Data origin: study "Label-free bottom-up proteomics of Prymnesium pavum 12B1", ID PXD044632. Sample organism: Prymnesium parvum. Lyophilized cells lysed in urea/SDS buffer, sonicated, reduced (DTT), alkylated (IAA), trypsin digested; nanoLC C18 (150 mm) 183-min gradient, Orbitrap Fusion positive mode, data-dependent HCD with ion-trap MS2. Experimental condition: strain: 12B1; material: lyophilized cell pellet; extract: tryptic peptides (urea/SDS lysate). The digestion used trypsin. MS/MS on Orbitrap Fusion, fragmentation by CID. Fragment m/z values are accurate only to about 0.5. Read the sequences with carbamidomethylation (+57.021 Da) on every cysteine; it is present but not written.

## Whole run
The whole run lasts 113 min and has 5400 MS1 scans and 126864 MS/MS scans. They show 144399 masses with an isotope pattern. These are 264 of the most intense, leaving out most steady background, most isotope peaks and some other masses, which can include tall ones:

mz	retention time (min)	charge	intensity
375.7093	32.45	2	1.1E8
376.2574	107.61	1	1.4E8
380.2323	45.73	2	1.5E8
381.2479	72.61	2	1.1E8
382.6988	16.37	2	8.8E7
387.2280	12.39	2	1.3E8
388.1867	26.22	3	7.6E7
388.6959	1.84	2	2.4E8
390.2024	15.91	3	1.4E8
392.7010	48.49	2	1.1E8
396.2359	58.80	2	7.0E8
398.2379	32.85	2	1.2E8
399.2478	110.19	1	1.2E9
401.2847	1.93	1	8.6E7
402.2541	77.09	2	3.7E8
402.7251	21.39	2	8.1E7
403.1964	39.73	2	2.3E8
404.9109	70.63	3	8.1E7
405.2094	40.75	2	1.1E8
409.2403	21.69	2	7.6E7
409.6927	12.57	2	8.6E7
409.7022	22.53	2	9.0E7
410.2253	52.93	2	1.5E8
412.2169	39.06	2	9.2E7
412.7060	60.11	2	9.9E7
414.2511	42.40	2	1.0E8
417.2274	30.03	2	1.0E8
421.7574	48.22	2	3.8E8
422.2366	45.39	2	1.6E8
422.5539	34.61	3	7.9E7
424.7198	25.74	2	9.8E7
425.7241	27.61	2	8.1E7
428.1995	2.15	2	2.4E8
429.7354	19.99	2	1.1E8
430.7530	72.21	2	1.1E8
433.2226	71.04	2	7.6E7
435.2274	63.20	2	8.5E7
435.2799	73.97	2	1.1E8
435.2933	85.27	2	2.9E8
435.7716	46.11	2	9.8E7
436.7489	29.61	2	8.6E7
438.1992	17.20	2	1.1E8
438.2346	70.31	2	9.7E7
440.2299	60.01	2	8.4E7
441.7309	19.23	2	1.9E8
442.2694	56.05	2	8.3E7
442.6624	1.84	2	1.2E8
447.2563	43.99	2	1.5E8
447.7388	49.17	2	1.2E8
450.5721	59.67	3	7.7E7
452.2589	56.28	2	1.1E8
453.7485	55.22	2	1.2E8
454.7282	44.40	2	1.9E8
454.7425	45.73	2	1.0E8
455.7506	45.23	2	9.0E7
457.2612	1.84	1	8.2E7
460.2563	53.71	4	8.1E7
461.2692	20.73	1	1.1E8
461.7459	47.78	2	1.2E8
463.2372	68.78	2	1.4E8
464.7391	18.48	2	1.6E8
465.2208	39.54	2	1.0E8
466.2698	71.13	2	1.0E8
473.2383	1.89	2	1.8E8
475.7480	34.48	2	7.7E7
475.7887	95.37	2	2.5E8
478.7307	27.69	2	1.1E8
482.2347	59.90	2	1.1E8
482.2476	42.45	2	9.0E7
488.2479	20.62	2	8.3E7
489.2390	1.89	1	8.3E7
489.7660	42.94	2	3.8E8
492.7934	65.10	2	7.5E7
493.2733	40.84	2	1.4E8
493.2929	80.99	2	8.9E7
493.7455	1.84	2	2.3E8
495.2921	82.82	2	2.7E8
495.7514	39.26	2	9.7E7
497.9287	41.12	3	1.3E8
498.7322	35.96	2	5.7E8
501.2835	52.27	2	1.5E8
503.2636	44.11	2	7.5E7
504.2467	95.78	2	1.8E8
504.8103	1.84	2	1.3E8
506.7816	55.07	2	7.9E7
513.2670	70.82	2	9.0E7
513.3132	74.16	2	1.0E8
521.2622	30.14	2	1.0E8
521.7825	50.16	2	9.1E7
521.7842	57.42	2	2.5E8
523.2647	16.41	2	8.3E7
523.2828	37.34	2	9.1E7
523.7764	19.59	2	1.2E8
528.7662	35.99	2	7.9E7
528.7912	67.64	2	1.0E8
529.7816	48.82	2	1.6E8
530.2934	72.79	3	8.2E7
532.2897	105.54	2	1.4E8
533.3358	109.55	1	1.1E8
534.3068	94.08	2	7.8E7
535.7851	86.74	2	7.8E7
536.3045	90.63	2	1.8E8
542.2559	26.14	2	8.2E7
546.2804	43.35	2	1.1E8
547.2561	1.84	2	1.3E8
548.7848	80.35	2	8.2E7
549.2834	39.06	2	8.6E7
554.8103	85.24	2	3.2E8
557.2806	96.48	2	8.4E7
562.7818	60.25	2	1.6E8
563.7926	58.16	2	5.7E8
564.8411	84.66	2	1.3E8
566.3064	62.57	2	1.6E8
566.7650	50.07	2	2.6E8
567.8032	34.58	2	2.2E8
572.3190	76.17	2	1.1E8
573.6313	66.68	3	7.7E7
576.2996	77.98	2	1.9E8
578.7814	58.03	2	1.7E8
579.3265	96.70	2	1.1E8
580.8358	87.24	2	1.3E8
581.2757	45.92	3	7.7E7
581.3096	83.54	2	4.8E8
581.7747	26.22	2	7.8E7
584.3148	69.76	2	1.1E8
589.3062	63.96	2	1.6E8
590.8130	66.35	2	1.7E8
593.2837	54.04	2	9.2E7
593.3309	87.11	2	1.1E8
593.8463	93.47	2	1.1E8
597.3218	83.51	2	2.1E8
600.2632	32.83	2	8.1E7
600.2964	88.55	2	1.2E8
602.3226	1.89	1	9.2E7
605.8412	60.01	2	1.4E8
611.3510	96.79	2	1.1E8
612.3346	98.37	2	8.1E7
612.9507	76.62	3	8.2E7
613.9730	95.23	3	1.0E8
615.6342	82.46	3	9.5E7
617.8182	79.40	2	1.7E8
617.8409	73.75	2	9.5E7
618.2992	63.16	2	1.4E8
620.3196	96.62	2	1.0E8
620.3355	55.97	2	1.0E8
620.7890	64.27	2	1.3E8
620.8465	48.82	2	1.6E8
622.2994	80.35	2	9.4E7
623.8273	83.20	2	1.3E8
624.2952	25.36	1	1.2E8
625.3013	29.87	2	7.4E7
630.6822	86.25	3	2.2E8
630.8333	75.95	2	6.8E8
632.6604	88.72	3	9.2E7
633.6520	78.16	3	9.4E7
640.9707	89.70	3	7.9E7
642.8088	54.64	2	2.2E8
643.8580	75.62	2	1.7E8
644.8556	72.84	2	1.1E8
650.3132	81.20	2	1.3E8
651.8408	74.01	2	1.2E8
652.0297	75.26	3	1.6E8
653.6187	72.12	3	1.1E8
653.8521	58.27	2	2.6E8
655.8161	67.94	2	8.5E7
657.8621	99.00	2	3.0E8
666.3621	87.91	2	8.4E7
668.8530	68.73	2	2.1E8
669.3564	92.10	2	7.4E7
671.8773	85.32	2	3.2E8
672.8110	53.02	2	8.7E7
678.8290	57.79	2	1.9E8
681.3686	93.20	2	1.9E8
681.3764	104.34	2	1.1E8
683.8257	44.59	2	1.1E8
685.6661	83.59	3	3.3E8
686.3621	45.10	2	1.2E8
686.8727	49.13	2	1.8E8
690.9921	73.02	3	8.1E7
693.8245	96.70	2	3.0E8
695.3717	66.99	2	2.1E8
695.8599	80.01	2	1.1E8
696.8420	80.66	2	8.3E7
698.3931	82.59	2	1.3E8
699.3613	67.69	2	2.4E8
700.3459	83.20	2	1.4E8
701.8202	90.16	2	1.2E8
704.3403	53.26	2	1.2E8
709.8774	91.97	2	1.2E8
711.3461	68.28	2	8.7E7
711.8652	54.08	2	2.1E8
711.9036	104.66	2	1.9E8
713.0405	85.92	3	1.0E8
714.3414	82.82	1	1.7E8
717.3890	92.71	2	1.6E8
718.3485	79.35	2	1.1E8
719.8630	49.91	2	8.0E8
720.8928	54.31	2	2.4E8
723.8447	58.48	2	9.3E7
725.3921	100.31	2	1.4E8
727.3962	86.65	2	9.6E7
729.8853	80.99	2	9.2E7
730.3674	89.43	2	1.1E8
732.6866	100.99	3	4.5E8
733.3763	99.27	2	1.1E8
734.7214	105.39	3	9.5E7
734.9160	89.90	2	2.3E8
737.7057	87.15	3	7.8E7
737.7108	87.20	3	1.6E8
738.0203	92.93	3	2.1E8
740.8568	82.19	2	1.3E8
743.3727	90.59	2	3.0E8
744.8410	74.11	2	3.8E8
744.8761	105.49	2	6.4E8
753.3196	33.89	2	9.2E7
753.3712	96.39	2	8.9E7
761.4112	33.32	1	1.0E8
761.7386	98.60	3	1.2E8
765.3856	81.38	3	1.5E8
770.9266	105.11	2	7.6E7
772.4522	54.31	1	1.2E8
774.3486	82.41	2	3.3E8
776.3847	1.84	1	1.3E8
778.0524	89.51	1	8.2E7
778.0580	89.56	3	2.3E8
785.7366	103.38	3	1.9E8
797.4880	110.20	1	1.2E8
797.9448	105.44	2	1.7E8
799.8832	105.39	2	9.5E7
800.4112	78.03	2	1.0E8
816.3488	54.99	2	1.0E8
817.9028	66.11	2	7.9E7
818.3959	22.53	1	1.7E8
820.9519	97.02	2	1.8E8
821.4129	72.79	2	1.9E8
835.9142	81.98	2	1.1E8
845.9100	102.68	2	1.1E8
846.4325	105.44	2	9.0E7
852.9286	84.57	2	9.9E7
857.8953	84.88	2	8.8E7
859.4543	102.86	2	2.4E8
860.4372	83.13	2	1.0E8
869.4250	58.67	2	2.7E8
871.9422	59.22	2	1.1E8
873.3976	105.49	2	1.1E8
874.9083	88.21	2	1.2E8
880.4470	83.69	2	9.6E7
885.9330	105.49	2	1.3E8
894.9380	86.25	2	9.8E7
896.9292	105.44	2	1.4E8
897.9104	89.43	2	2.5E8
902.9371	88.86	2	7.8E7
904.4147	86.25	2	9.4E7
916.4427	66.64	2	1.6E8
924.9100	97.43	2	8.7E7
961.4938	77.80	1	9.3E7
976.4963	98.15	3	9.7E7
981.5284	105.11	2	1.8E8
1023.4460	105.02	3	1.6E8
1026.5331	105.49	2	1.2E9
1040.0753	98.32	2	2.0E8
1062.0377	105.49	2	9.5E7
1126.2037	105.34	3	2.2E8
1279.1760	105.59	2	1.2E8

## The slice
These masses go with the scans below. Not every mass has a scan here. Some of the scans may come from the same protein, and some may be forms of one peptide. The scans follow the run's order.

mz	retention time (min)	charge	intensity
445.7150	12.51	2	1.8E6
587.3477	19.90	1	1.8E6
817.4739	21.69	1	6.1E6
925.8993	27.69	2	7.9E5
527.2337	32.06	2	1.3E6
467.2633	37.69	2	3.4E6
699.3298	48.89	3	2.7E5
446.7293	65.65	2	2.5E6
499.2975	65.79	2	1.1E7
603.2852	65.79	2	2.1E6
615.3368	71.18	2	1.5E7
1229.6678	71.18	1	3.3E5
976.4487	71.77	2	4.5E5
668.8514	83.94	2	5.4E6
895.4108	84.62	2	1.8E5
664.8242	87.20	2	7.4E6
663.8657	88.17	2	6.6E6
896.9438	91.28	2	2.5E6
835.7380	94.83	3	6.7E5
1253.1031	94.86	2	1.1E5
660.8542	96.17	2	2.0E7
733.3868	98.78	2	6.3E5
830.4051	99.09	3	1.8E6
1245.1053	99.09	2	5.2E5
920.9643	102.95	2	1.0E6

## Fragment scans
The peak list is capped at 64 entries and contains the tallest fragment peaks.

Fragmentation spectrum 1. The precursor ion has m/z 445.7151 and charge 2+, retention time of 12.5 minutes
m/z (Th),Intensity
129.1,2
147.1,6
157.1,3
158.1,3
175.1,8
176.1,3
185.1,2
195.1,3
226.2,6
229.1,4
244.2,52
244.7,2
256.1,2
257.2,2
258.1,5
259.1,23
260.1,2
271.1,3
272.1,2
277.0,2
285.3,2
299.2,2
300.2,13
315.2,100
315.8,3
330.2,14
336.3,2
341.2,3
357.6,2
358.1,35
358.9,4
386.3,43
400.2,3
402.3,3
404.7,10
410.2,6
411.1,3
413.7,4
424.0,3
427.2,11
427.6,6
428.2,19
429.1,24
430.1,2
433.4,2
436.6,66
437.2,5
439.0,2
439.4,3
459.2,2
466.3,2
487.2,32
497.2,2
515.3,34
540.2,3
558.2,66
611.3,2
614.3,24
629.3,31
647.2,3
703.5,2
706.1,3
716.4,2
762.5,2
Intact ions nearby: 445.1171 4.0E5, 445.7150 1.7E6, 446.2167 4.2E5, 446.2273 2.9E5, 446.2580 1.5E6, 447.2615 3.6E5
Leading candidate: EM(ox)VEAAPK
Estimated confidence: 99%
Source protein: Uncharacterized protein (AB1Y20_021241, A0AB34JKY8)
Fragment assignments: 129.1 = y(1)-H2O, 147.1 = y(1), 226.2 = y(2)-H2O, 244.2 = y(2), 258.1 = y(5) 2+, 259.1 = b(2)-H2O, 277.0 = b(2), 315.2 = y(3), 358.1 = b(3)-H2O, 386.3 = y(4), 436.6 = precursor-H2O 2+, 487.2 = b(4)-H2O, 497.2 = y(5)-H2O, 515.3 = y(5), 558.2 = b(5)-H2O, 614.3 = y(6), 629.3 = b(6)-H2O, 647.2 = b(6)

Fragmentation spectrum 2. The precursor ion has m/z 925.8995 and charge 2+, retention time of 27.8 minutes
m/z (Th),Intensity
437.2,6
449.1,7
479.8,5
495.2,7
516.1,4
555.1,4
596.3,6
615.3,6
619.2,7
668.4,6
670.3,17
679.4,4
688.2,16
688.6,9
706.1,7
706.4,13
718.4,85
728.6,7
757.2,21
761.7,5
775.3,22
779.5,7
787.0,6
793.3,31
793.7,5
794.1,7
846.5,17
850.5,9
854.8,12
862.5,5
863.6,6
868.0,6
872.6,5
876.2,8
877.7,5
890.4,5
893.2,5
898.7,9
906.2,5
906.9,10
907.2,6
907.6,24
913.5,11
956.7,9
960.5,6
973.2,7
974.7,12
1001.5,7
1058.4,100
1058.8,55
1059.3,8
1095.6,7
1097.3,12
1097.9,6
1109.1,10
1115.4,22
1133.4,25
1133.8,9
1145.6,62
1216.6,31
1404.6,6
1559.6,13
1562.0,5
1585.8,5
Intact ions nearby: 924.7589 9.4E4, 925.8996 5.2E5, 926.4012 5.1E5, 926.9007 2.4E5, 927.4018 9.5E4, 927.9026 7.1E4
Leading candidate: AACGSSTASPDGAPATCAAK
Estimated confidence: 99%
Source protein: Uncharacterized protein (AB1Y20_019832, A0AB34JW83)
Fragment assignments: 449.1 = y(4), 516.1 = b(6)-H2O, 688.2 = b(8)-H2O, 706.4 = b(8), 718.4 = y(7), 775.3 = b(9)-H2O, 793.3 = b(9), 846.5 = y(9), 854.8 = y(18) 2+, 862.5 = a(10), 890.4 = b(10), 1058.4 = y(11), 1115.4 = b(13)-H2O, 1133.4 = b(13), 1145.6 = y(12), 1216.6 = y(13), 1404.6 = y(15)

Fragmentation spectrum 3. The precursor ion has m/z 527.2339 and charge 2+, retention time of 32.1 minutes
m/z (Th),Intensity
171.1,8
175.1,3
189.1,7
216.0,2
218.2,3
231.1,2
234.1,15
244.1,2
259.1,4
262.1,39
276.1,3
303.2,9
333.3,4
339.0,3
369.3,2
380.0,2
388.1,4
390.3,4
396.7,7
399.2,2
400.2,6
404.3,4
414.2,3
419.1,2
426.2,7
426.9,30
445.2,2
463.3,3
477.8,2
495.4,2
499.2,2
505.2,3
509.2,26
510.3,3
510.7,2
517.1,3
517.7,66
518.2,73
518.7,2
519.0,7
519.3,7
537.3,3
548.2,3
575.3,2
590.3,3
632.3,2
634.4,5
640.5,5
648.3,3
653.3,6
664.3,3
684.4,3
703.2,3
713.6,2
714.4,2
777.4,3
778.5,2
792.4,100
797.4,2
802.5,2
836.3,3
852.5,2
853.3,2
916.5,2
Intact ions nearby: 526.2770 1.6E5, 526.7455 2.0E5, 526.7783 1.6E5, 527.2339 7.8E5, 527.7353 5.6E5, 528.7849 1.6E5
Leading candidate: CTPSAFGDAK
Estimated confidence: 99%
Source protein: Uncharacterized protein (AB1Y20_019832, A0AB34JW83)
Fragment assignments: 218.2 = y(2), 234.1 = a(2), 244.1 = b(2)-H2O, 262.1 = b(2), 333.3 = y(3), 390.3 = y(4), 499.2 = b(5)-H2O, 517.1 = b(5), 518.2 = precursor-H2O 2+, 537.3 = y(5), 590.3 = y(6)-H2O, 664.3 = b(6), 792.4 = y(8), 836.3 = b(8)

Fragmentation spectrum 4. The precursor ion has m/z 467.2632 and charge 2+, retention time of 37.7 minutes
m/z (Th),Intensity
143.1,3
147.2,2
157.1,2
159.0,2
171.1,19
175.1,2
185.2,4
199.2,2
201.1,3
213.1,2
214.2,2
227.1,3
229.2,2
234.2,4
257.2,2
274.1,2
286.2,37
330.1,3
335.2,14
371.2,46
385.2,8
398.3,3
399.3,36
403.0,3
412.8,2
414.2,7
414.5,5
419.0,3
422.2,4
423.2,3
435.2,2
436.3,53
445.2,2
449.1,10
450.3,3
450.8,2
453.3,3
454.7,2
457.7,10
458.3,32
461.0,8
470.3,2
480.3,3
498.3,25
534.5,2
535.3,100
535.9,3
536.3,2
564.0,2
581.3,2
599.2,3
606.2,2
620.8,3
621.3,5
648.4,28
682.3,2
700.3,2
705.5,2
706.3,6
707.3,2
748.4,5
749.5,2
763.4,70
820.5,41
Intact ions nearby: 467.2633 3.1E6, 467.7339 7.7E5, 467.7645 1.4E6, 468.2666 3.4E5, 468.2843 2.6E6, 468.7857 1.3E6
Leading candidate: LGDIVTTSK
Estimated confidence: 99%
Source protein: Uncharacterized protein (AB1Y20_019832, A0AB34JW83)
Fragment assignments: 143.1 = a(2), 147.2 = y(1), 171.1 = b(2), 234.2 = y(2), 286.2 = b(3), 335.2 = y(3), 399.3 = b(4), 436.3 = y(4), 458.3 = precursor-H2O 2+, 470.3 = a(5), 480.3 = b(5)-H2O, 498.3 = b(5), 535.3 = y(5), 581.3 = b(6)-H2O, 648.4 = y(6), 682.3 = b(7)-H2O, 763.4 = y(7), 820.5 = y(8)

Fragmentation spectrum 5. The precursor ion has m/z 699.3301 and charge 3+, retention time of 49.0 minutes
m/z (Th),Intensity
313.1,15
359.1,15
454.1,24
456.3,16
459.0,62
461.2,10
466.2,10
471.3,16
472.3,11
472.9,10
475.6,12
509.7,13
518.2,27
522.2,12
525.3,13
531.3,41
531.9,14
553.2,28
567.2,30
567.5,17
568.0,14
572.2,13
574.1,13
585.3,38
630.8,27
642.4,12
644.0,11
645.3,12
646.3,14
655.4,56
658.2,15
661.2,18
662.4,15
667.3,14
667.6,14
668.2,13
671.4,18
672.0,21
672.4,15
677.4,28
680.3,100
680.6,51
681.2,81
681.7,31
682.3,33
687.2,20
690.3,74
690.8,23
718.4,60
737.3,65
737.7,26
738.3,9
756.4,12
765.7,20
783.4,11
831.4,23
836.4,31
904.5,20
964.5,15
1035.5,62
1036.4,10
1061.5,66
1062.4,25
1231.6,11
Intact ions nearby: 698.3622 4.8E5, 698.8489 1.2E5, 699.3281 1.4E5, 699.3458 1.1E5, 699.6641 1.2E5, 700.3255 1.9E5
Leading candidate: KFNQASQCAPQVGLSDM(ox)AK
Estimated confidence: 90%
Source protein: Uncharacterized protein (AB1Y20_019832, A0AB34JW83)
Fragment assignments: 518.2 = b(4) or b(9) 2+, 531.3 = y(10) 2+, 567.2 = y(5), 572.2 = b(5)-NH3, 630.8 = b(11) 2+, 671.4 = b(12)-H2O 2+, 680.3 = y(6), 680.6 = b(12) 2+, 737.3 = y(7), 756.4 = b(14)-H2O 2+, 836.4 = y(8), 964.5 = y(9) or b(8), 1035.5 = b(9), 1036.4 = b(9) isotope, 1061.5 = y(10), 1062.4 = y(10) isotope

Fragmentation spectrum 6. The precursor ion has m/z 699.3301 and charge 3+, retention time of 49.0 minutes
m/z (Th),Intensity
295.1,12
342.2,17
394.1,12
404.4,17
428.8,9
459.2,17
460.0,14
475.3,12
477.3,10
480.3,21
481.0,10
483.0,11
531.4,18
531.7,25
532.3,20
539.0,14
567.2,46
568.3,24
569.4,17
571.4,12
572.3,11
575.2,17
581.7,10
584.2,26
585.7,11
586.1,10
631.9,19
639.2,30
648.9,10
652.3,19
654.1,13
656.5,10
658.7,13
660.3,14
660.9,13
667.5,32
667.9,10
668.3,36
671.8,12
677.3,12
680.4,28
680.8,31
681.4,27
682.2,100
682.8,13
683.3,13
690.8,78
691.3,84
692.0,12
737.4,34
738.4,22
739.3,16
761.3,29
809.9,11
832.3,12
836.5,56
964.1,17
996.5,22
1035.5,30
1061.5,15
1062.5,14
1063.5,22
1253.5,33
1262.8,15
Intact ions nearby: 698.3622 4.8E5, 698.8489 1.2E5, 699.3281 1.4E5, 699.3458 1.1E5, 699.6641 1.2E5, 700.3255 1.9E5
The same precursor as scan 5 and at about the same time. Shared peaks include scan 5's b(9), y(5), y(6), y(7), y(8), y(10) and y(10) 2+.
Leading candidate: KFNQASQCAPQVGLSDM(ox)AK
Estimated confidence: 90%
Source protein: Uncharacterized protein (AB1Y20_019832, A0AB34JW83)
Fragment assignments: 480.3 = y(4), 483.0 = y(9) 2+ or b(8) 2+, 531.4 = y(10) 2+, 567.2 = y(5), 680.4 = y(6), 737.4 = y(7), 836.5 = y(8), 1035.5 = b(9), 1061.5 = y(10)

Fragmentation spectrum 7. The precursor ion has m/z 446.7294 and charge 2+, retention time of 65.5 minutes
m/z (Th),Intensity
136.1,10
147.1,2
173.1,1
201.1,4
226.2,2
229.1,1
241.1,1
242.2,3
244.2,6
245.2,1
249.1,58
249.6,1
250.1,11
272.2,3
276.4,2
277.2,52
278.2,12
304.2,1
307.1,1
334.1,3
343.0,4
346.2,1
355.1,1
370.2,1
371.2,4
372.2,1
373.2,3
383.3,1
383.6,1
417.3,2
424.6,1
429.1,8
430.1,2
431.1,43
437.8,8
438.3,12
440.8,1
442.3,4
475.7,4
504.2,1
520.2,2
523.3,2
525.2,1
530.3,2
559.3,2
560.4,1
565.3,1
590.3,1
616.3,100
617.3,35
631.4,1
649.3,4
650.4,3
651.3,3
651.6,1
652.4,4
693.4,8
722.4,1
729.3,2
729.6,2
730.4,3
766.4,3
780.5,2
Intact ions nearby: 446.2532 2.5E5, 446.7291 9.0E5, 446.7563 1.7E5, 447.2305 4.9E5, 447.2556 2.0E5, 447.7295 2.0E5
Leading candidate: YLGWEPK
Estimated confidence: 99%
Source protein: NAD-dependent epimerase/dehydratase domain-containing protein (AB1Y20_006443, A0AB34J0P3)
Fragment assignments: 244.2 = y(2), 249.1 = a(2), 277.2 = b(2), 334.1 = b(3), 373.2 = y(3), 437.8 = precursor-H2O 2+, 559.3 = y(4), 616.3 = y(5), 617.3 = y(5) isotope, 649.3 = b(5)

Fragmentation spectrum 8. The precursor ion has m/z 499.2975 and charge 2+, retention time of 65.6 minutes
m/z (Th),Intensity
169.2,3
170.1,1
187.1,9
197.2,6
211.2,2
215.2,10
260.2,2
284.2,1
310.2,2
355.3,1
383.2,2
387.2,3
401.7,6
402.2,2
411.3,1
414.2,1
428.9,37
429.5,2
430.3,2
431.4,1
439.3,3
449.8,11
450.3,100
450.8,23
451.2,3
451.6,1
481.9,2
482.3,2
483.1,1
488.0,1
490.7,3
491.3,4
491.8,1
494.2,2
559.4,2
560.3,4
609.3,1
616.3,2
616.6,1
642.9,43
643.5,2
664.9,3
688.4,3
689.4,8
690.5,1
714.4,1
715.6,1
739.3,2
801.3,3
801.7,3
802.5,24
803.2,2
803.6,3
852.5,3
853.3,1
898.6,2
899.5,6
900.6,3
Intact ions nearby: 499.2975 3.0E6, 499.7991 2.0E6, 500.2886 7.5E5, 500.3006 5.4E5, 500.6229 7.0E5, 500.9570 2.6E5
Leading candidate: VPLEEGIIK
Estimated confidence: 90%
Source protein: NAD-dependent epimerase/dehydratase domain-containing protein (AB1Y20_006443, A0AB34J0P3)
Fragment assignments: 169.2 = a(2), 197.2 = b(2), 439.3 = b(4), 449.8 = y(8) 2+, 559.4 = y(5), 688.4 = y(6), 801.3 = y(7)

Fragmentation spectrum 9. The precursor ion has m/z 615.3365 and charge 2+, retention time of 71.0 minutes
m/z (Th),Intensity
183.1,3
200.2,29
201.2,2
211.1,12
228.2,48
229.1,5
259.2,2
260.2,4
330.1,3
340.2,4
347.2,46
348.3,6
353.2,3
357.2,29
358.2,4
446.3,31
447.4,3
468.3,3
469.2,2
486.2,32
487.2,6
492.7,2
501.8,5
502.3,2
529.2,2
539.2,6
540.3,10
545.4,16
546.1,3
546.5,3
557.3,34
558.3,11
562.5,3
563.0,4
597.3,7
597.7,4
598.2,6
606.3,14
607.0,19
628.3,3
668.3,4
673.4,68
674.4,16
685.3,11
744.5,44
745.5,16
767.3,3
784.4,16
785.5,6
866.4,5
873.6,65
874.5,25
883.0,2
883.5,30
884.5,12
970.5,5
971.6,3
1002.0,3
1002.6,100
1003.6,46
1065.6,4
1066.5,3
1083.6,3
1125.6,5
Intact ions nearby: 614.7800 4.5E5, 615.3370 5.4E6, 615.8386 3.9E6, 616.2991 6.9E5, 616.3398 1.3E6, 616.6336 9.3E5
Leading candidate: NLEEAGAVVSLK
Estimated confidence: 99%
Source protein: Uncharacterized protein (AB1Y20_021241, A0AB34JKY8)
Fragment assignments: 200.2 = a(2), 211.1 = b(2)-NH3, 228.2 = b(2), 260.2 = y(2), 330.1 = y(3)-NH3, 340.2 = b(3)-NH3, 347.2 = y(3), 357.2 = b(3), 358.2 = b(3) isotope, 446.3 = y(4), 447.4 = y(4) isotope, 468.3 = b(4)-H2O, 486.2 = b(4), 487.2 = b(4) isotope, 501.8 = y(10) 2+, 529.2 = a(5), 539.2 = b(5)-H2O, 540.3 = b(5)-NH3, 545.4 = y(5), 557.3 = b(5), 558.3 = b(5) isotope, 597.3 = b(6)-NH3, 606.3 = precursor-H2O 2+, 668.3 = b(7)-NH3, 673.4 = y(7), 674.4 = y(7) isotope, 685.3 = b(7), 744.5 = y(8), 745.5 = y(8) isotope, 767.3 = b(8)-NH3, 784.4 = b(8), 785.5 = b(8) isotope, 866.4 = b(9)-NH3, 873.6 = y(9), 874.5 = y(9) isotope, 883.5 = b(9), 884.5 = b(9) isotope, 970.5 = b(10), 971.6 = b(10) isotope, 1002.6 = y(10), 1003.6 = y(10) isotope, 1065.6 = b(11)-H2O, 1083.6 = b(11)

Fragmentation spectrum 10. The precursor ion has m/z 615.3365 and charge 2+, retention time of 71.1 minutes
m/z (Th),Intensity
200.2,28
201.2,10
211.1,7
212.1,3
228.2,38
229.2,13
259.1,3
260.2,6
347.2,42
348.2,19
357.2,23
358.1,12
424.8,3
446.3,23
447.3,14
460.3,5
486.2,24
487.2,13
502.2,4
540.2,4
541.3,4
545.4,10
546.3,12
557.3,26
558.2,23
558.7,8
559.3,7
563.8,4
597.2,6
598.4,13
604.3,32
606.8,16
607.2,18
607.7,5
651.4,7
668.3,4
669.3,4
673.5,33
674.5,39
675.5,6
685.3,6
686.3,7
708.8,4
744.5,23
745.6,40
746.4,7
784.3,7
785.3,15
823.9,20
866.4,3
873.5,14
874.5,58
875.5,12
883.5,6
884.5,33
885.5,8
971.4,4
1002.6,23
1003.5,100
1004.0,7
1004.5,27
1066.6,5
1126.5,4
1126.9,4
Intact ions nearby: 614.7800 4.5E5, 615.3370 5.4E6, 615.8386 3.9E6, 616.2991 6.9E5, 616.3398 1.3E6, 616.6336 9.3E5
The same precursor as scan 9 and at about the same time. Recurring here: that scan's y(2), y(3), y(4), y(5), y(7), y(8), y(9) and y(10).
Leading candidate: NLEEAGAVVSLK
Estimated confidence: 99%
Source protein: Uncharacterized protein (AB1Y20_021241, A0AB34JKY8)
Fragment assignments: 200.2 = a(2), 211.1 = b(2)-NH3, 228.2 = b(2), 260.2 = y(2), 347.2 = y(3), 357.2 = b(3), 446.3 = y(4), 486.2 = b(4), 540.2 = b(5)-NH3, 545.4 = y(5), 557.3 = b(5), 597.2 = b(6)-NH3, 598.4 = y(6)-H2O, 668.3 = b(7)-NH3, 673.5 = y(7), 685.3 = b(7), 744.5 = y(8), 866.4 = b(9)-NH3, 873.5 = y(9), 883.5 = b(9), 1002.6 = y(10), 1066.6 = b(11)-NH3

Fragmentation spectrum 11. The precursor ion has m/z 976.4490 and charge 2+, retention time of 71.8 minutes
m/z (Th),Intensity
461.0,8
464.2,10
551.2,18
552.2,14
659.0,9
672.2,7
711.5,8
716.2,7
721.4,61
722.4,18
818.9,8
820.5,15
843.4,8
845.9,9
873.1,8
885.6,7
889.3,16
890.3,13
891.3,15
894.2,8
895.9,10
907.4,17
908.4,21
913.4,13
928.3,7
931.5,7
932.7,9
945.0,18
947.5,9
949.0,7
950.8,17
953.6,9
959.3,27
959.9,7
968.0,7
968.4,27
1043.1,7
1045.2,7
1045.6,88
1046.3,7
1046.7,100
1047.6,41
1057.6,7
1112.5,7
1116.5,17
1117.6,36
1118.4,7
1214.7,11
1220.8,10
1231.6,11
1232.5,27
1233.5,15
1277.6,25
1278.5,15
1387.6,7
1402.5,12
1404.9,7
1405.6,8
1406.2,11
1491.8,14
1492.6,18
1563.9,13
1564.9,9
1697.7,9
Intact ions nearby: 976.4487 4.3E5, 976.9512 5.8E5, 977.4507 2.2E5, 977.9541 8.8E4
Leading candidate: FNQASQCAPQVGLSDMAK
Estimated confidence: 99%
Source protein: Uncharacterized protein (AB1Y20_019832, A0AB34JW83)
Fragment assignments: 464.2 = y(4), 551.2 = y(5), 721.4 = y(7), 722.4 = y(7) isotope, 820.5 = y(8), 845.9 = y(16) 2+, 907.4 = b(8), 931.5 = y(9)-NH3, 1045.6 = y(10), 1116.5 = y(11), 1214.7 = b(11)-NH3, 1231.6 = b(11), 1387.6 = y(13)-NH3, 1404.9 = y(13), 1491.8 = y(14)

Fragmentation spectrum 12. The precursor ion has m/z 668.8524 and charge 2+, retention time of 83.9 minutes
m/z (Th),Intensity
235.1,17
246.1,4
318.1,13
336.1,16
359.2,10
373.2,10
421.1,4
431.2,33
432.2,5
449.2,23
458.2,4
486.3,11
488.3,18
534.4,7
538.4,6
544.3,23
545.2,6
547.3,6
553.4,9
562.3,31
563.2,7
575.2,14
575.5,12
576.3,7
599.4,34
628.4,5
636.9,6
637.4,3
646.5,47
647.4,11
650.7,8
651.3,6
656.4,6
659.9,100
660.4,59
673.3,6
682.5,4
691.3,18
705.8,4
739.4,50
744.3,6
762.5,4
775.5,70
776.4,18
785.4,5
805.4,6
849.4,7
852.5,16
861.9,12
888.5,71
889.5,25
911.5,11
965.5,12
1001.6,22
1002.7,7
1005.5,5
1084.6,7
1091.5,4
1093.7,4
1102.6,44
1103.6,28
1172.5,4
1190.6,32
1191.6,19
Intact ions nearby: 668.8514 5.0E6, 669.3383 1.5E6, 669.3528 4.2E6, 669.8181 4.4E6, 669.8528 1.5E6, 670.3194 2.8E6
Leading candidate: SM(ox)TLLEASELVK
Estimated confidence: 99%
Source protein: Uncharacterized protein (AB1Y20_021241, A0AB34JKY8)
Fragment assignments: 235.1 = b(2), 246.1 = y(2), 318.1 = b(3)-H2O, 336.1 = b(3), 359.2 = y(3), 431.2 = b(4)-H2O, 449.2 = b(4), 488.3 = y(4), 534.4 = a(5), 544.3 = b(5)-H2O, 545.2 = b(5)-H2O isotope, 562.3 = b(5), 563.2 = b(5) isotope, 575.5 = y(5), 628.4 = y(6)-H2O, 646.5 = y(6), 647.4 = y(6) isotope, 659.9 = precursor-H2O 2+, 673.3 = b(6)-H2O, 691.3 = b(6), 762.5 = b(7), 775.5 = y(7), 776.4 = y(7) isotope, 849.4 = b(8), 888.5 = y(8), 889.5 = y(8) isotope, 1001.6 = y(9), 1002.7 = y(9) isotope, 1084.6 = y(10)-H2O, 1091.5 = b(10), 1102.6 = y(10), 1103.6 = y(10) isotope, 1190.6 = b(11), 1191.6 = b(11) isotope

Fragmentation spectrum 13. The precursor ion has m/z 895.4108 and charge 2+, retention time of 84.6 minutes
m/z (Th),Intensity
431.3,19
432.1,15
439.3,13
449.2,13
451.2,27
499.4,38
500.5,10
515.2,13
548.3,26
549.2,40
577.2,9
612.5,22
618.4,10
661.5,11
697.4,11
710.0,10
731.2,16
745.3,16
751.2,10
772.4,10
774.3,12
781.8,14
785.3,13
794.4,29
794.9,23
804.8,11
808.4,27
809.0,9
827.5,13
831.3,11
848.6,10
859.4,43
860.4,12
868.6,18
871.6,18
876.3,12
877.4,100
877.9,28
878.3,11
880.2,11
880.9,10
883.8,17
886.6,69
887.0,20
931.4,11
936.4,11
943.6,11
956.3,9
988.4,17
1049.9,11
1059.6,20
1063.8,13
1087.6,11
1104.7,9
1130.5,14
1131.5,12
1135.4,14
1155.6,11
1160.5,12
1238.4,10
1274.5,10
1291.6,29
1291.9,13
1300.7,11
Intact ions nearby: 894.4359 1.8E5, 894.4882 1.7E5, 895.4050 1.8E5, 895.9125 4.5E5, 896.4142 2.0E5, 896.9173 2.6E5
Leading candidate: DSPSCLAAESCLPLGGR
Estimated confidence: 99%
Source protein: Nicastrin (AB1Y20_017963, A0AB34JPW6)
Fragment assignments: 499.4 = y(5), 500.5 = y(5) isotope, 612.5 = y(6), 731.2 = b(7), 772.4 = y(7), 794.4 = y(15) 2+, 859.4 = y(8), 860.4 = y(8) isotope, 886.6 = precursor-H2O 2+, 931.4 = b(9), 988.4 = y(9), 1059.6 = y(10), 1130.5 = y(11), 1131.5 = y(11) isotope, 1160.5 = b(11)-H2O, 1291.6 = b(12)

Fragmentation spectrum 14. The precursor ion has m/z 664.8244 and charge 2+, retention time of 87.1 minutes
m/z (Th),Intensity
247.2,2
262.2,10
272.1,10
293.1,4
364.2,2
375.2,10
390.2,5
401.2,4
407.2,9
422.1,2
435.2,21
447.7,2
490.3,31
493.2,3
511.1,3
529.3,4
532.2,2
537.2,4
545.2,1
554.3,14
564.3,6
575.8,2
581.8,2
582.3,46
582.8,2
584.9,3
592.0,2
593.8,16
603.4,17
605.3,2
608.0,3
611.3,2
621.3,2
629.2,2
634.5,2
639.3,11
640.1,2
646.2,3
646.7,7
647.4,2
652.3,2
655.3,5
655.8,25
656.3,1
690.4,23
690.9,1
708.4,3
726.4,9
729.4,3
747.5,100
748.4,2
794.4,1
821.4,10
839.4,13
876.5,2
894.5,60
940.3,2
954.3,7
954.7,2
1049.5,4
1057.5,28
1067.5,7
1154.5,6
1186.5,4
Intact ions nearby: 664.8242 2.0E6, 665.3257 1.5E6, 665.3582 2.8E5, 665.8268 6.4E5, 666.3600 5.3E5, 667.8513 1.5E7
Leading candidate: AAEYFGSLDLSR
Estimated confidence: 99%
Source protein: NAD-dependent epimerase/dehydratase domain-containing protein (AB1Y20_006443, A0AB34J0P3)
Fragment assignments: 262.2 = y(2), 272.1 = b(3), 375.2 = y(3), 407.2 = a(4), 435.2 = b(4), 490.3 = y(4), 529.3 = y(9) 2+, 554.3 = a(5), 564.3 = b(5)-H2O, 582.3 = b(5), 593.8 = y(10) 2+, 603.4 = y(5), 611.3 = a(6), 621.3 = b(6)-H2O, 639.3 = b(6), 655.8 = precursor-H2O 2+, 690.4 = y(6), 708.4 = b(7)-H2O, 726.4 = b(7), 729.4 = y(7)-H2O, 747.5 = y(7), 748.4 = y(7) isotope, 821.4 = b(8)-H2O, 839.4 = b(8), 876.5 = y(8)-H2O, 894.5 = y(8), 954.3 = b(9), 1049.5 = b(10)-H2O, 1057.5 = y(9), 1067.5 = b(10), 1154.5 = b(11), 1186.5 = y(10)

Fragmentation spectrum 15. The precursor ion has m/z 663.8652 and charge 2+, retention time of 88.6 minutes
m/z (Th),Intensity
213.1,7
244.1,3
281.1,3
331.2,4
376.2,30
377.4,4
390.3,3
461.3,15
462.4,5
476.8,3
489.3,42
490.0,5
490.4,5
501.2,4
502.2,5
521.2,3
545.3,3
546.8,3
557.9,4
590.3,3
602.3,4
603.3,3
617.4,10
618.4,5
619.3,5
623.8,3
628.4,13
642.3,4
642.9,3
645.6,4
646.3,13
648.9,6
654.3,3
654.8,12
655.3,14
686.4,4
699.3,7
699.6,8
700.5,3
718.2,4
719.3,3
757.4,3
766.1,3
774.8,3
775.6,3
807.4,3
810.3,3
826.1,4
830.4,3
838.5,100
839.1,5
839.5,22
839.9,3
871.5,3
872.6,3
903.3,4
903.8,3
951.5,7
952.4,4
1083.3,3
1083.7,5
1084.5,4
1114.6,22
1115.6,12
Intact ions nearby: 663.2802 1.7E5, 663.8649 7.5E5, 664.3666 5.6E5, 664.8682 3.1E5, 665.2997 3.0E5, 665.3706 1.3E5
Leading candidate: IVYLPLPGDDPK
Estimated confidence: 90%
Source protein: NAD-dependent epimerase/dehydratase domain-containing protein (AB1Y20_006443, A0AB34J0P3)
Fragment assignments: 213.1 = b(2), 244.1 = y(2), 376.2 = b(3), 461.3 = a(4), 489.3 = b(4), 628.4 = y(6), 654.8 = precursor-H2O 2+, 699.6 = b(6), 700.5 = b(6) isotope, 838.5 = y(8), 1083.7 = b(10), 1084.5 = b(10) isotope, 1114.6 = y(10), 1115.6 = y(10) isotope

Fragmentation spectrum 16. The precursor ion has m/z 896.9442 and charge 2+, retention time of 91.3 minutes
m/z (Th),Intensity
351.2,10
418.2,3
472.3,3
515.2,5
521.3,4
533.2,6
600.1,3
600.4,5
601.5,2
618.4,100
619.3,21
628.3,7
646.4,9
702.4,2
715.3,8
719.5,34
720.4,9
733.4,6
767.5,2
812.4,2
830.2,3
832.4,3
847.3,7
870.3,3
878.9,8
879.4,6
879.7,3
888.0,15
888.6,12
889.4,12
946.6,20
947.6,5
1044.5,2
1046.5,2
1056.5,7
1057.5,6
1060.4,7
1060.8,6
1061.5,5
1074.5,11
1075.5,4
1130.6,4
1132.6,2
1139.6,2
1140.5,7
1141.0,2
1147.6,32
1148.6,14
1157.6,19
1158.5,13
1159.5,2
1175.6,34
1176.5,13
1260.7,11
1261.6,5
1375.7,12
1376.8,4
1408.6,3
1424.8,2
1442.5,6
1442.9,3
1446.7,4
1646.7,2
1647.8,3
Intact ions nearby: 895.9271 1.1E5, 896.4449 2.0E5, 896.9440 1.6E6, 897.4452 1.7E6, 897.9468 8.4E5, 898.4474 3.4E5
Leading candidate: MGSAADLSNGGLTPGLGFK
Estimated confidence: 99%
Source protein: Uncharacterized protein (AB1Y20_019832, A0AB34JW83)
Fragment assignments: 351.2 = y(3), 418.2 = b(5), 515.2 = b(6)-H2O, 521.3 = y(5), 533.2 = b(6), 600.4 = y(6)-H2O, 601.5 = y(6)-H2O isotope, 618.4 = y(6), 619.3 = y(6) isotope, 628.3 = b(7)-H2O, 646.4 = b(7), 702.4 = y(7)-NH3, 715.3 = b(8)-H2O, 719.5 = y(7), 720.4 = y(7) isotope, 733.4 = b(8), 847.3 = b(9), 888.0 = precursor-H2O 2+, 946.6 = y(10), 947.6 = y(10) isotope, 1046.5 = a(12), 1056.5 = b(12)-H2O, 1074.5 = b(12), 1075.5 = b(12) isotope, 1130.6 = y(12)-NH3, 1147.6 = y(12), 1148.6 = y(12) isotope, 1157.6 = b(13)-H2O, 1175.6 = b(13), 1176.5 = b(13) isotope, 1260.7 = y(13), 1261.6 = y(13) isotope, 1375.7 = y(14), 1376.8 = y(14) isotope, 1424.8 = b(16)-H2O, 1446.7 = y(15), 1646.7 = b(18)

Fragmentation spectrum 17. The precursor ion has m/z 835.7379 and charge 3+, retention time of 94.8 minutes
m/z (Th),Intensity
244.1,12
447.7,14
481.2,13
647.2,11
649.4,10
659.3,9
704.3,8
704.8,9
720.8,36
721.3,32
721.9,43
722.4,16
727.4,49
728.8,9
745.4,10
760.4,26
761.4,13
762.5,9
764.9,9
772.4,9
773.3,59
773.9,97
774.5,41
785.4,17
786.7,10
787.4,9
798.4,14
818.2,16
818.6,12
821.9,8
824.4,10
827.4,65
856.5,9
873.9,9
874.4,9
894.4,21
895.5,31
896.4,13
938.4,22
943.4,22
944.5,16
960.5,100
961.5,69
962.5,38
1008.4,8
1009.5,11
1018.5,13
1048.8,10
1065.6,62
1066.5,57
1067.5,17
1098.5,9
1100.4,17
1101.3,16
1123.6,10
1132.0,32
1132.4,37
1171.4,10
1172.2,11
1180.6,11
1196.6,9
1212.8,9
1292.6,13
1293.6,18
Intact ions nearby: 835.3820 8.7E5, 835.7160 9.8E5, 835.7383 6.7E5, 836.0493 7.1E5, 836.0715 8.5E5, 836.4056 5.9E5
Leading candidate: LM(ox)NQEQTVGPVNIGNPCEFTIK
Estimated confidence: 90%
Source protein: NAD-dependent epimerase/dehydratase domain-containing protein (AB1Y20_006443, A0AB34J0P3)
Fragment assignments: 647.2 = y(11) 2+, 720.8 = b(13) 2+, 760.4 = b(6), 761.4 = b(6) isotope, 773.3 = y(14) 2+, 873.9 = y(16) 2+, 894.4 = y(7), 943.4 = b(8)-NH3, 944.5 = b(8)-NH3 isotope, 960.5 = b(8), 961.5 = b(8) isotope, 1008.4 = y(8), 1065.6 = y(9), 1196.6 = y(21) 2+, 1292.6 = y(11)

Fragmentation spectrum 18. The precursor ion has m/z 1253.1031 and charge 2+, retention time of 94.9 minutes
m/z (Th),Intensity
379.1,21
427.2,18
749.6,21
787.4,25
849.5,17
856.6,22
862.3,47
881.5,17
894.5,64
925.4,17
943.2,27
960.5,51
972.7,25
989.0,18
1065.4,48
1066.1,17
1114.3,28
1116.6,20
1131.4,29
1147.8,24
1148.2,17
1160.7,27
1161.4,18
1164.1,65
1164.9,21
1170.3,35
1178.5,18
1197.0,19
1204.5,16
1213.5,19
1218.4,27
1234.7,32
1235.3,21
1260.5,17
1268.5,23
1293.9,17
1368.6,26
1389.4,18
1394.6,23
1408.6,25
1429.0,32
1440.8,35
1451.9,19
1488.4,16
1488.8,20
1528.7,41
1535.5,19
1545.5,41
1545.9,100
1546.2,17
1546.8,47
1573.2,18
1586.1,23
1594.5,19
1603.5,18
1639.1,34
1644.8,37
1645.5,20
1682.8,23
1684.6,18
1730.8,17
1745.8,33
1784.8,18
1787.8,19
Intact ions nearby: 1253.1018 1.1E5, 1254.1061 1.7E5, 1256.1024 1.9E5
The same neutral mass as scan 17, in a different charge state and at about the same time. Shared peaks include that scan's b(8), y(7) and y(9).
Leading candidate: LM(ox)NQEQTVGPVNIGNPCEFTIK
Estimated confidence: 99%
Source protein: NAD-dependent epimerase/dehydratase domain-containing protein (AB1Y20_006443, A0AB34J0P3)
Fragment assignments: 894.5 = y(7), 943.2 = b(8)-NH3, 960.5 = b(8), 1065.4 = y(9), 1066.1 = y(19) 2+, 1114.3 = b(10), 1178.5 = y(10), 1213.5 = b(11), 1440.8 = b(13), 1488.8 = y(13), 1545.9 = y(14), 1594.5 = b(15)-NH3, 1644.8 = y(15), 1745.8 = y(16)

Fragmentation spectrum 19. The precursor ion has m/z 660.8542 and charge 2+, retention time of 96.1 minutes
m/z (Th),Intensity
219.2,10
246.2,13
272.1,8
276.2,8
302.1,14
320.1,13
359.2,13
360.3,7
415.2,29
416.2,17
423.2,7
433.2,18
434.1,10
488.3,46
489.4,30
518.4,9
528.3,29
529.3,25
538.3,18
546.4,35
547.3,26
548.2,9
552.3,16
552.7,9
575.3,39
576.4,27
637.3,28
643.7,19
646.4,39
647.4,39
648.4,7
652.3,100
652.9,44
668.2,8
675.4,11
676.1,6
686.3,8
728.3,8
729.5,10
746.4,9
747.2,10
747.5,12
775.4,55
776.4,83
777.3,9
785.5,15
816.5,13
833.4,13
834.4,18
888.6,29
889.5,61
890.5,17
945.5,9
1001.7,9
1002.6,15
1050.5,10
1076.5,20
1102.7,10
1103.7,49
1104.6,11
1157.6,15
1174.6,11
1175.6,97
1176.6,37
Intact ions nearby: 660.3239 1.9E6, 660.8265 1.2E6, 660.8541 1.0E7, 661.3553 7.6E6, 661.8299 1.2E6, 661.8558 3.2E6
Compared with scan 12, the neutral mass is about 16.00 Da lighter. The peaks in common include scan 12's y(3), y(4), y(5), y(6), y(7), y(8), y(9) and y(10). Shifted by that mass: that scan's b(2) to 219.2, b(3) to 320.1, b(4) to 433.2, b(5) to 546.4, b(6) to 675.4.
Leading candidate: SMTLLEASELVK
Estimated confidence: 99%
Source protein: Uncharacterized protein (AB1Y20_021241, A0AB34JKY8)
Fragment assignments: 219.2 = b(2), 246.2 = y(2), 302.1 = b(3)-H2O, 320.1 = b(3), 359.2 = y(3), 415.2 = b(4)-H2O, 433.2 = b(4), 488.3 = y(4), 518.4 = a(5), 528.3 = b(5)-H2O, 546.4 = b(5), 575.3 = y(5), 646.4 = y(6), 652.3 = precursor-H2O 2+, 675.4 = b(6), 728.3 = b(7)-H2O, 746.4 = b(7), 775.4 = y(7), 833.4 = b(8), 888.6 = y(8), 1001.7 = y(9), 1102.7 = y(10), 1174.6 = b(11)

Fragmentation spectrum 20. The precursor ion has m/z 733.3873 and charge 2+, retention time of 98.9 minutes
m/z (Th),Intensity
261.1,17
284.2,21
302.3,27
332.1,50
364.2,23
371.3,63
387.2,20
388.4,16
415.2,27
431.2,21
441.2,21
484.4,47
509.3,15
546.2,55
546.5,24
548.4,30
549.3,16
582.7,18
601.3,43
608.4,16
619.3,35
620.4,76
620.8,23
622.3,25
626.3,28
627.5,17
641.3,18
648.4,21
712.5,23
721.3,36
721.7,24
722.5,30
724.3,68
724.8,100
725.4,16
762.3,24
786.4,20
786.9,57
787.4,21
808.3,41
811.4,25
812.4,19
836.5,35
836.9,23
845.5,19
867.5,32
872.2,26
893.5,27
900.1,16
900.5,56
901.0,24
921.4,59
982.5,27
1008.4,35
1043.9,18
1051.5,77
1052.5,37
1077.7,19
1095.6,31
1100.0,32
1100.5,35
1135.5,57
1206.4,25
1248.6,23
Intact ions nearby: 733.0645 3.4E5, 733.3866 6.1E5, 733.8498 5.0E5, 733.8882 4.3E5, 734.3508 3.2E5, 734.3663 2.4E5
Leading candidate: TSIIGTMNM(ox)LGLAK
Estimated confidence: 98%
Source protein: NAD-dependent epimerase/dehydratase domain-containing protein (AB1Y20_006443, A0AB34J0P3)
Fragment assignments: 284.2 = b(3)-H2O, 302.3 = b(3), 387.2 = a(4), 415.2 = b(4), 648.4 = y(6), 724.8 = precursor-H2O 2+, 762.3 = y(7), 893.5 = y(8), 1051.5 = y(10), 1052.5 = y(10) isotope, 1135.5 = b(11), 1248.6 = b(12)

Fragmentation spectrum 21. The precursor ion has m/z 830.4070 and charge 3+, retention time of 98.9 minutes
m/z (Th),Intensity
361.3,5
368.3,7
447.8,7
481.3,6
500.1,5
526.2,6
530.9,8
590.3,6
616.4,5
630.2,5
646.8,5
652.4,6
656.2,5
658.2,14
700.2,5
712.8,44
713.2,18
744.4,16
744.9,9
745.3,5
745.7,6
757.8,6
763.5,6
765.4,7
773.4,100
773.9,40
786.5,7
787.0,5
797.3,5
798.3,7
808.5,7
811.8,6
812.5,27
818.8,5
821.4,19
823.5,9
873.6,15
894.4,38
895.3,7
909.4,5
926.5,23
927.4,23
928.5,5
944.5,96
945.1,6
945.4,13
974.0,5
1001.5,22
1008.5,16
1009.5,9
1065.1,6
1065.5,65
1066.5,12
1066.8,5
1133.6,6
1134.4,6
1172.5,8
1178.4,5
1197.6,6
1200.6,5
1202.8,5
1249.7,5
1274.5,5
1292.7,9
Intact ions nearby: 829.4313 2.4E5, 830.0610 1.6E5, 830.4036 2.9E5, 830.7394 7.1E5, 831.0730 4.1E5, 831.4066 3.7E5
Compared with scan 18, the neutral mass is about 15.99 Da lighter. Recurring here: that scan's y(7) and y(9). Moved by the same mass: scan 18's b(8) to 944.5, b(11) to 1197.6.
Leading candidate: LMNQEQTVGPVNIGNPCEFTIK
Estimated confidence: 99%
Source protein: NAD-dependent epimerase/dehydratase domain-containing protein (AB1Y20_006443, A0AB34J0P3)
Fragment assignments: 361.3 = y(3), 447.8 = y(7) 2+, 616.4 = b(5), 646.8 = y(11) 2+, 712.8 = b(13) 2+, 744.4 = b(6), 744.9 = y(13) 2+, 773.4 = y(14) 2+, 797.3 = y(6), 873.6 = y(16) 2+, 894.4 = y(7), 895.3 = y(7) isotope, 926.5 = b(8)-H2O, 927.4 = b(8)-NH3 or b(17) 2+, 944.5 = b(8), 1001.5 = b(9), 1008.5 = y(8), 1009.5 = y(8) isotope, 1065.1 = b(19) 2+, 1065.5 = y(9), 1066.5 = y(9) isotope, 1197.6 = b(11), 1292.7 = y(11)

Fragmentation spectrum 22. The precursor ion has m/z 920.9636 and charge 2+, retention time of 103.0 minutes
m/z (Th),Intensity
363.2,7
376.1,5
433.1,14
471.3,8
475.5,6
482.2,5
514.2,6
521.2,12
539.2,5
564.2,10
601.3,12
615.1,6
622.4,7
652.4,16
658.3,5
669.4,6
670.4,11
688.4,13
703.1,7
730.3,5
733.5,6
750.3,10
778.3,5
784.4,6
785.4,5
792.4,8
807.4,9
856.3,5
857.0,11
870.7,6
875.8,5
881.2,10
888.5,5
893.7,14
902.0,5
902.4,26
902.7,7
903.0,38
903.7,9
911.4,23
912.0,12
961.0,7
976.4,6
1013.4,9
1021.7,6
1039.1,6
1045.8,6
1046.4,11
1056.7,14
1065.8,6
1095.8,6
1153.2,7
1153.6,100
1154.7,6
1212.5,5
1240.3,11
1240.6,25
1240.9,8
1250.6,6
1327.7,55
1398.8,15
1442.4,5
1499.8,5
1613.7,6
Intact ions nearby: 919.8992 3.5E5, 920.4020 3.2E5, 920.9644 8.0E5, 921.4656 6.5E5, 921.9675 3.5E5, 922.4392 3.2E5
Leading candidate: LDITASSPYTGLFEAGAK
Estimated confidence: 99%
Source protein: Uncharacterized protein (AB1Y20_019832, A0AB34JW83)
Fragment assignments: 475.5 = y(5), 514.2 = b(5), 601.3 = b(6), 622.4 = y(6), 670.4 = b(7)-H2O, 688.4 = b(7), 750.3 = y(15) 2+, 792.4 = y(8), 807.4 = y(16) 2+, 893.7 = y(9), 912.0 = precursor-H2O 2+, 1056.7 = y(10), 1153.6 = y(11), 1154.7 = y(11) isotope, 1240.6 = y(12), 1327.7 = y(13), 1398.8 = y(14), 1499.8 = y(15)

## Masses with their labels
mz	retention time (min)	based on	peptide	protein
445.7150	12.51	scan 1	EM(ox)VEAAPK	Uncharacterized protein (A0AB34JKY8)
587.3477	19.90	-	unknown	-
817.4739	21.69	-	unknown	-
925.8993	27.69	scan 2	AACGSSTASPDGAPATCAAK	Uncharacterized protein (A0AB34JW83)
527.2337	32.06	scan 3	CTPSAFGDAK	Uncharacterized protein (A0AB34JW83)
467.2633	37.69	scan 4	LGDIVTTSK	Uncharacterized protein (A0AB34JW83)
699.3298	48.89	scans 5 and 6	KFNQASQCAPQVGLSDM(ox)AK	Uncharacterized protein (A0AB34JW83)
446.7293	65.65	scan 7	YLGWEPK	NAD-dependent epimerase/dehydratase domain-containing protein (A0AB34J0P3)
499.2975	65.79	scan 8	VPLEEGIIK	NAD-dependent epimerase/dehydratase domain-containing protein (A0AB34J0P3)
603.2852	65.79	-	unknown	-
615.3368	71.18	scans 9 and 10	NLEEAGAVVSLK	Uncharacterized protein (A0AB34JKY8)
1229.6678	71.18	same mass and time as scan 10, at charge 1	NLEEAGAVVSLK	Uncharacterized protein (A0AB34JKY8)
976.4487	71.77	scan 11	FNQASQCAPQVGLSDMAK	Uncharacterized protein (A0AB34JW83)
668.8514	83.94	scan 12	SM(ox)TLLEASELVK	Uncharacterized protein (A0AB34JKY8)
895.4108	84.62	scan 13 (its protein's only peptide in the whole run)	DSPSCLAAESCLPLGGR	Nicastrin (A0AB34JPW6) (rests on one peptide)
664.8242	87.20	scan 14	AAEYFGSLDLSR	NAD-dependent epimerase/dehydratase domain-containing protein (A0AB34J0P3)
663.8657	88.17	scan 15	IVYLPLPGDDPK	NAD-dependent epimerase/dehydratase domain-containing protein (A0AB34J0P3)
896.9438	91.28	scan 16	MGSAADLSNGGLTPGLGFK	Uncharacterized protein (A0AB34JW83)
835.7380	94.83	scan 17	LM(ox)NQEQTVGPVNIGNPCEFTIK	NAD-dependent epimerase/dehydratase domain-containing protein (A0AB34J0P3)
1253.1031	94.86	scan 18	LM(ox)NQEQTVGPVNIGNPCEFTIK	NAD-dependent epimerase/dehydratase domain-containing protein (A0AB34J0P3)
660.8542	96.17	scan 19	SMTLLEASELVK	Uncharacterized protein (A0AB34JKY8)
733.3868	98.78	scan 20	TSIIGTMNM(ox)LGLAK	NAD-dependent epimerase/dehydratase domain-containing protein (A0AB34J0P3)
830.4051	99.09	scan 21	LMNQEQTVGPVNIGNPCEFTIK	NAD-dependent epimerase/dehydratase domain-containing protein (A0AB34J0P3)
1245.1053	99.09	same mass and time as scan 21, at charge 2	LMNQEQTVGPVNIGNPCEFTIK	NAD-dependent epimerase/dehydratase domain-containing protein (A0AB34J0P3)
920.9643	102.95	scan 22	LDITASSPYTGLFEAGAK	Uncharacterized protein (A0AB34JW83)

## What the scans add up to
- Scans 1, 9, 10, 12 and 19: 3 peptides of Uncharacterized protein (AB1Y20_021241, A0AB34JKY8). These scans cover residues 49-60, 132-139 and 156-167 of its 167 residues.
- Scans 2, 3, 4, 5, 6, 11, 16 and 22: 7 peptides of Uncharacterized protein (AB1Y20_019832, A0AB34JW83). These scans cover residues 150-167, 173-191, 238-256, 338-356 and 382-401 of its 453 residues.
- Scans 7, 8, 14, 15, 17, 18, 20 and 21: 6 peptides of NAD-dependent epimerase/dehydratase domain-containing protein (AB1Y20_006443, A0AB34J0P3). These scans cover residues 100-113, 234-255, 271-282 and 294-321 of its 347 residues.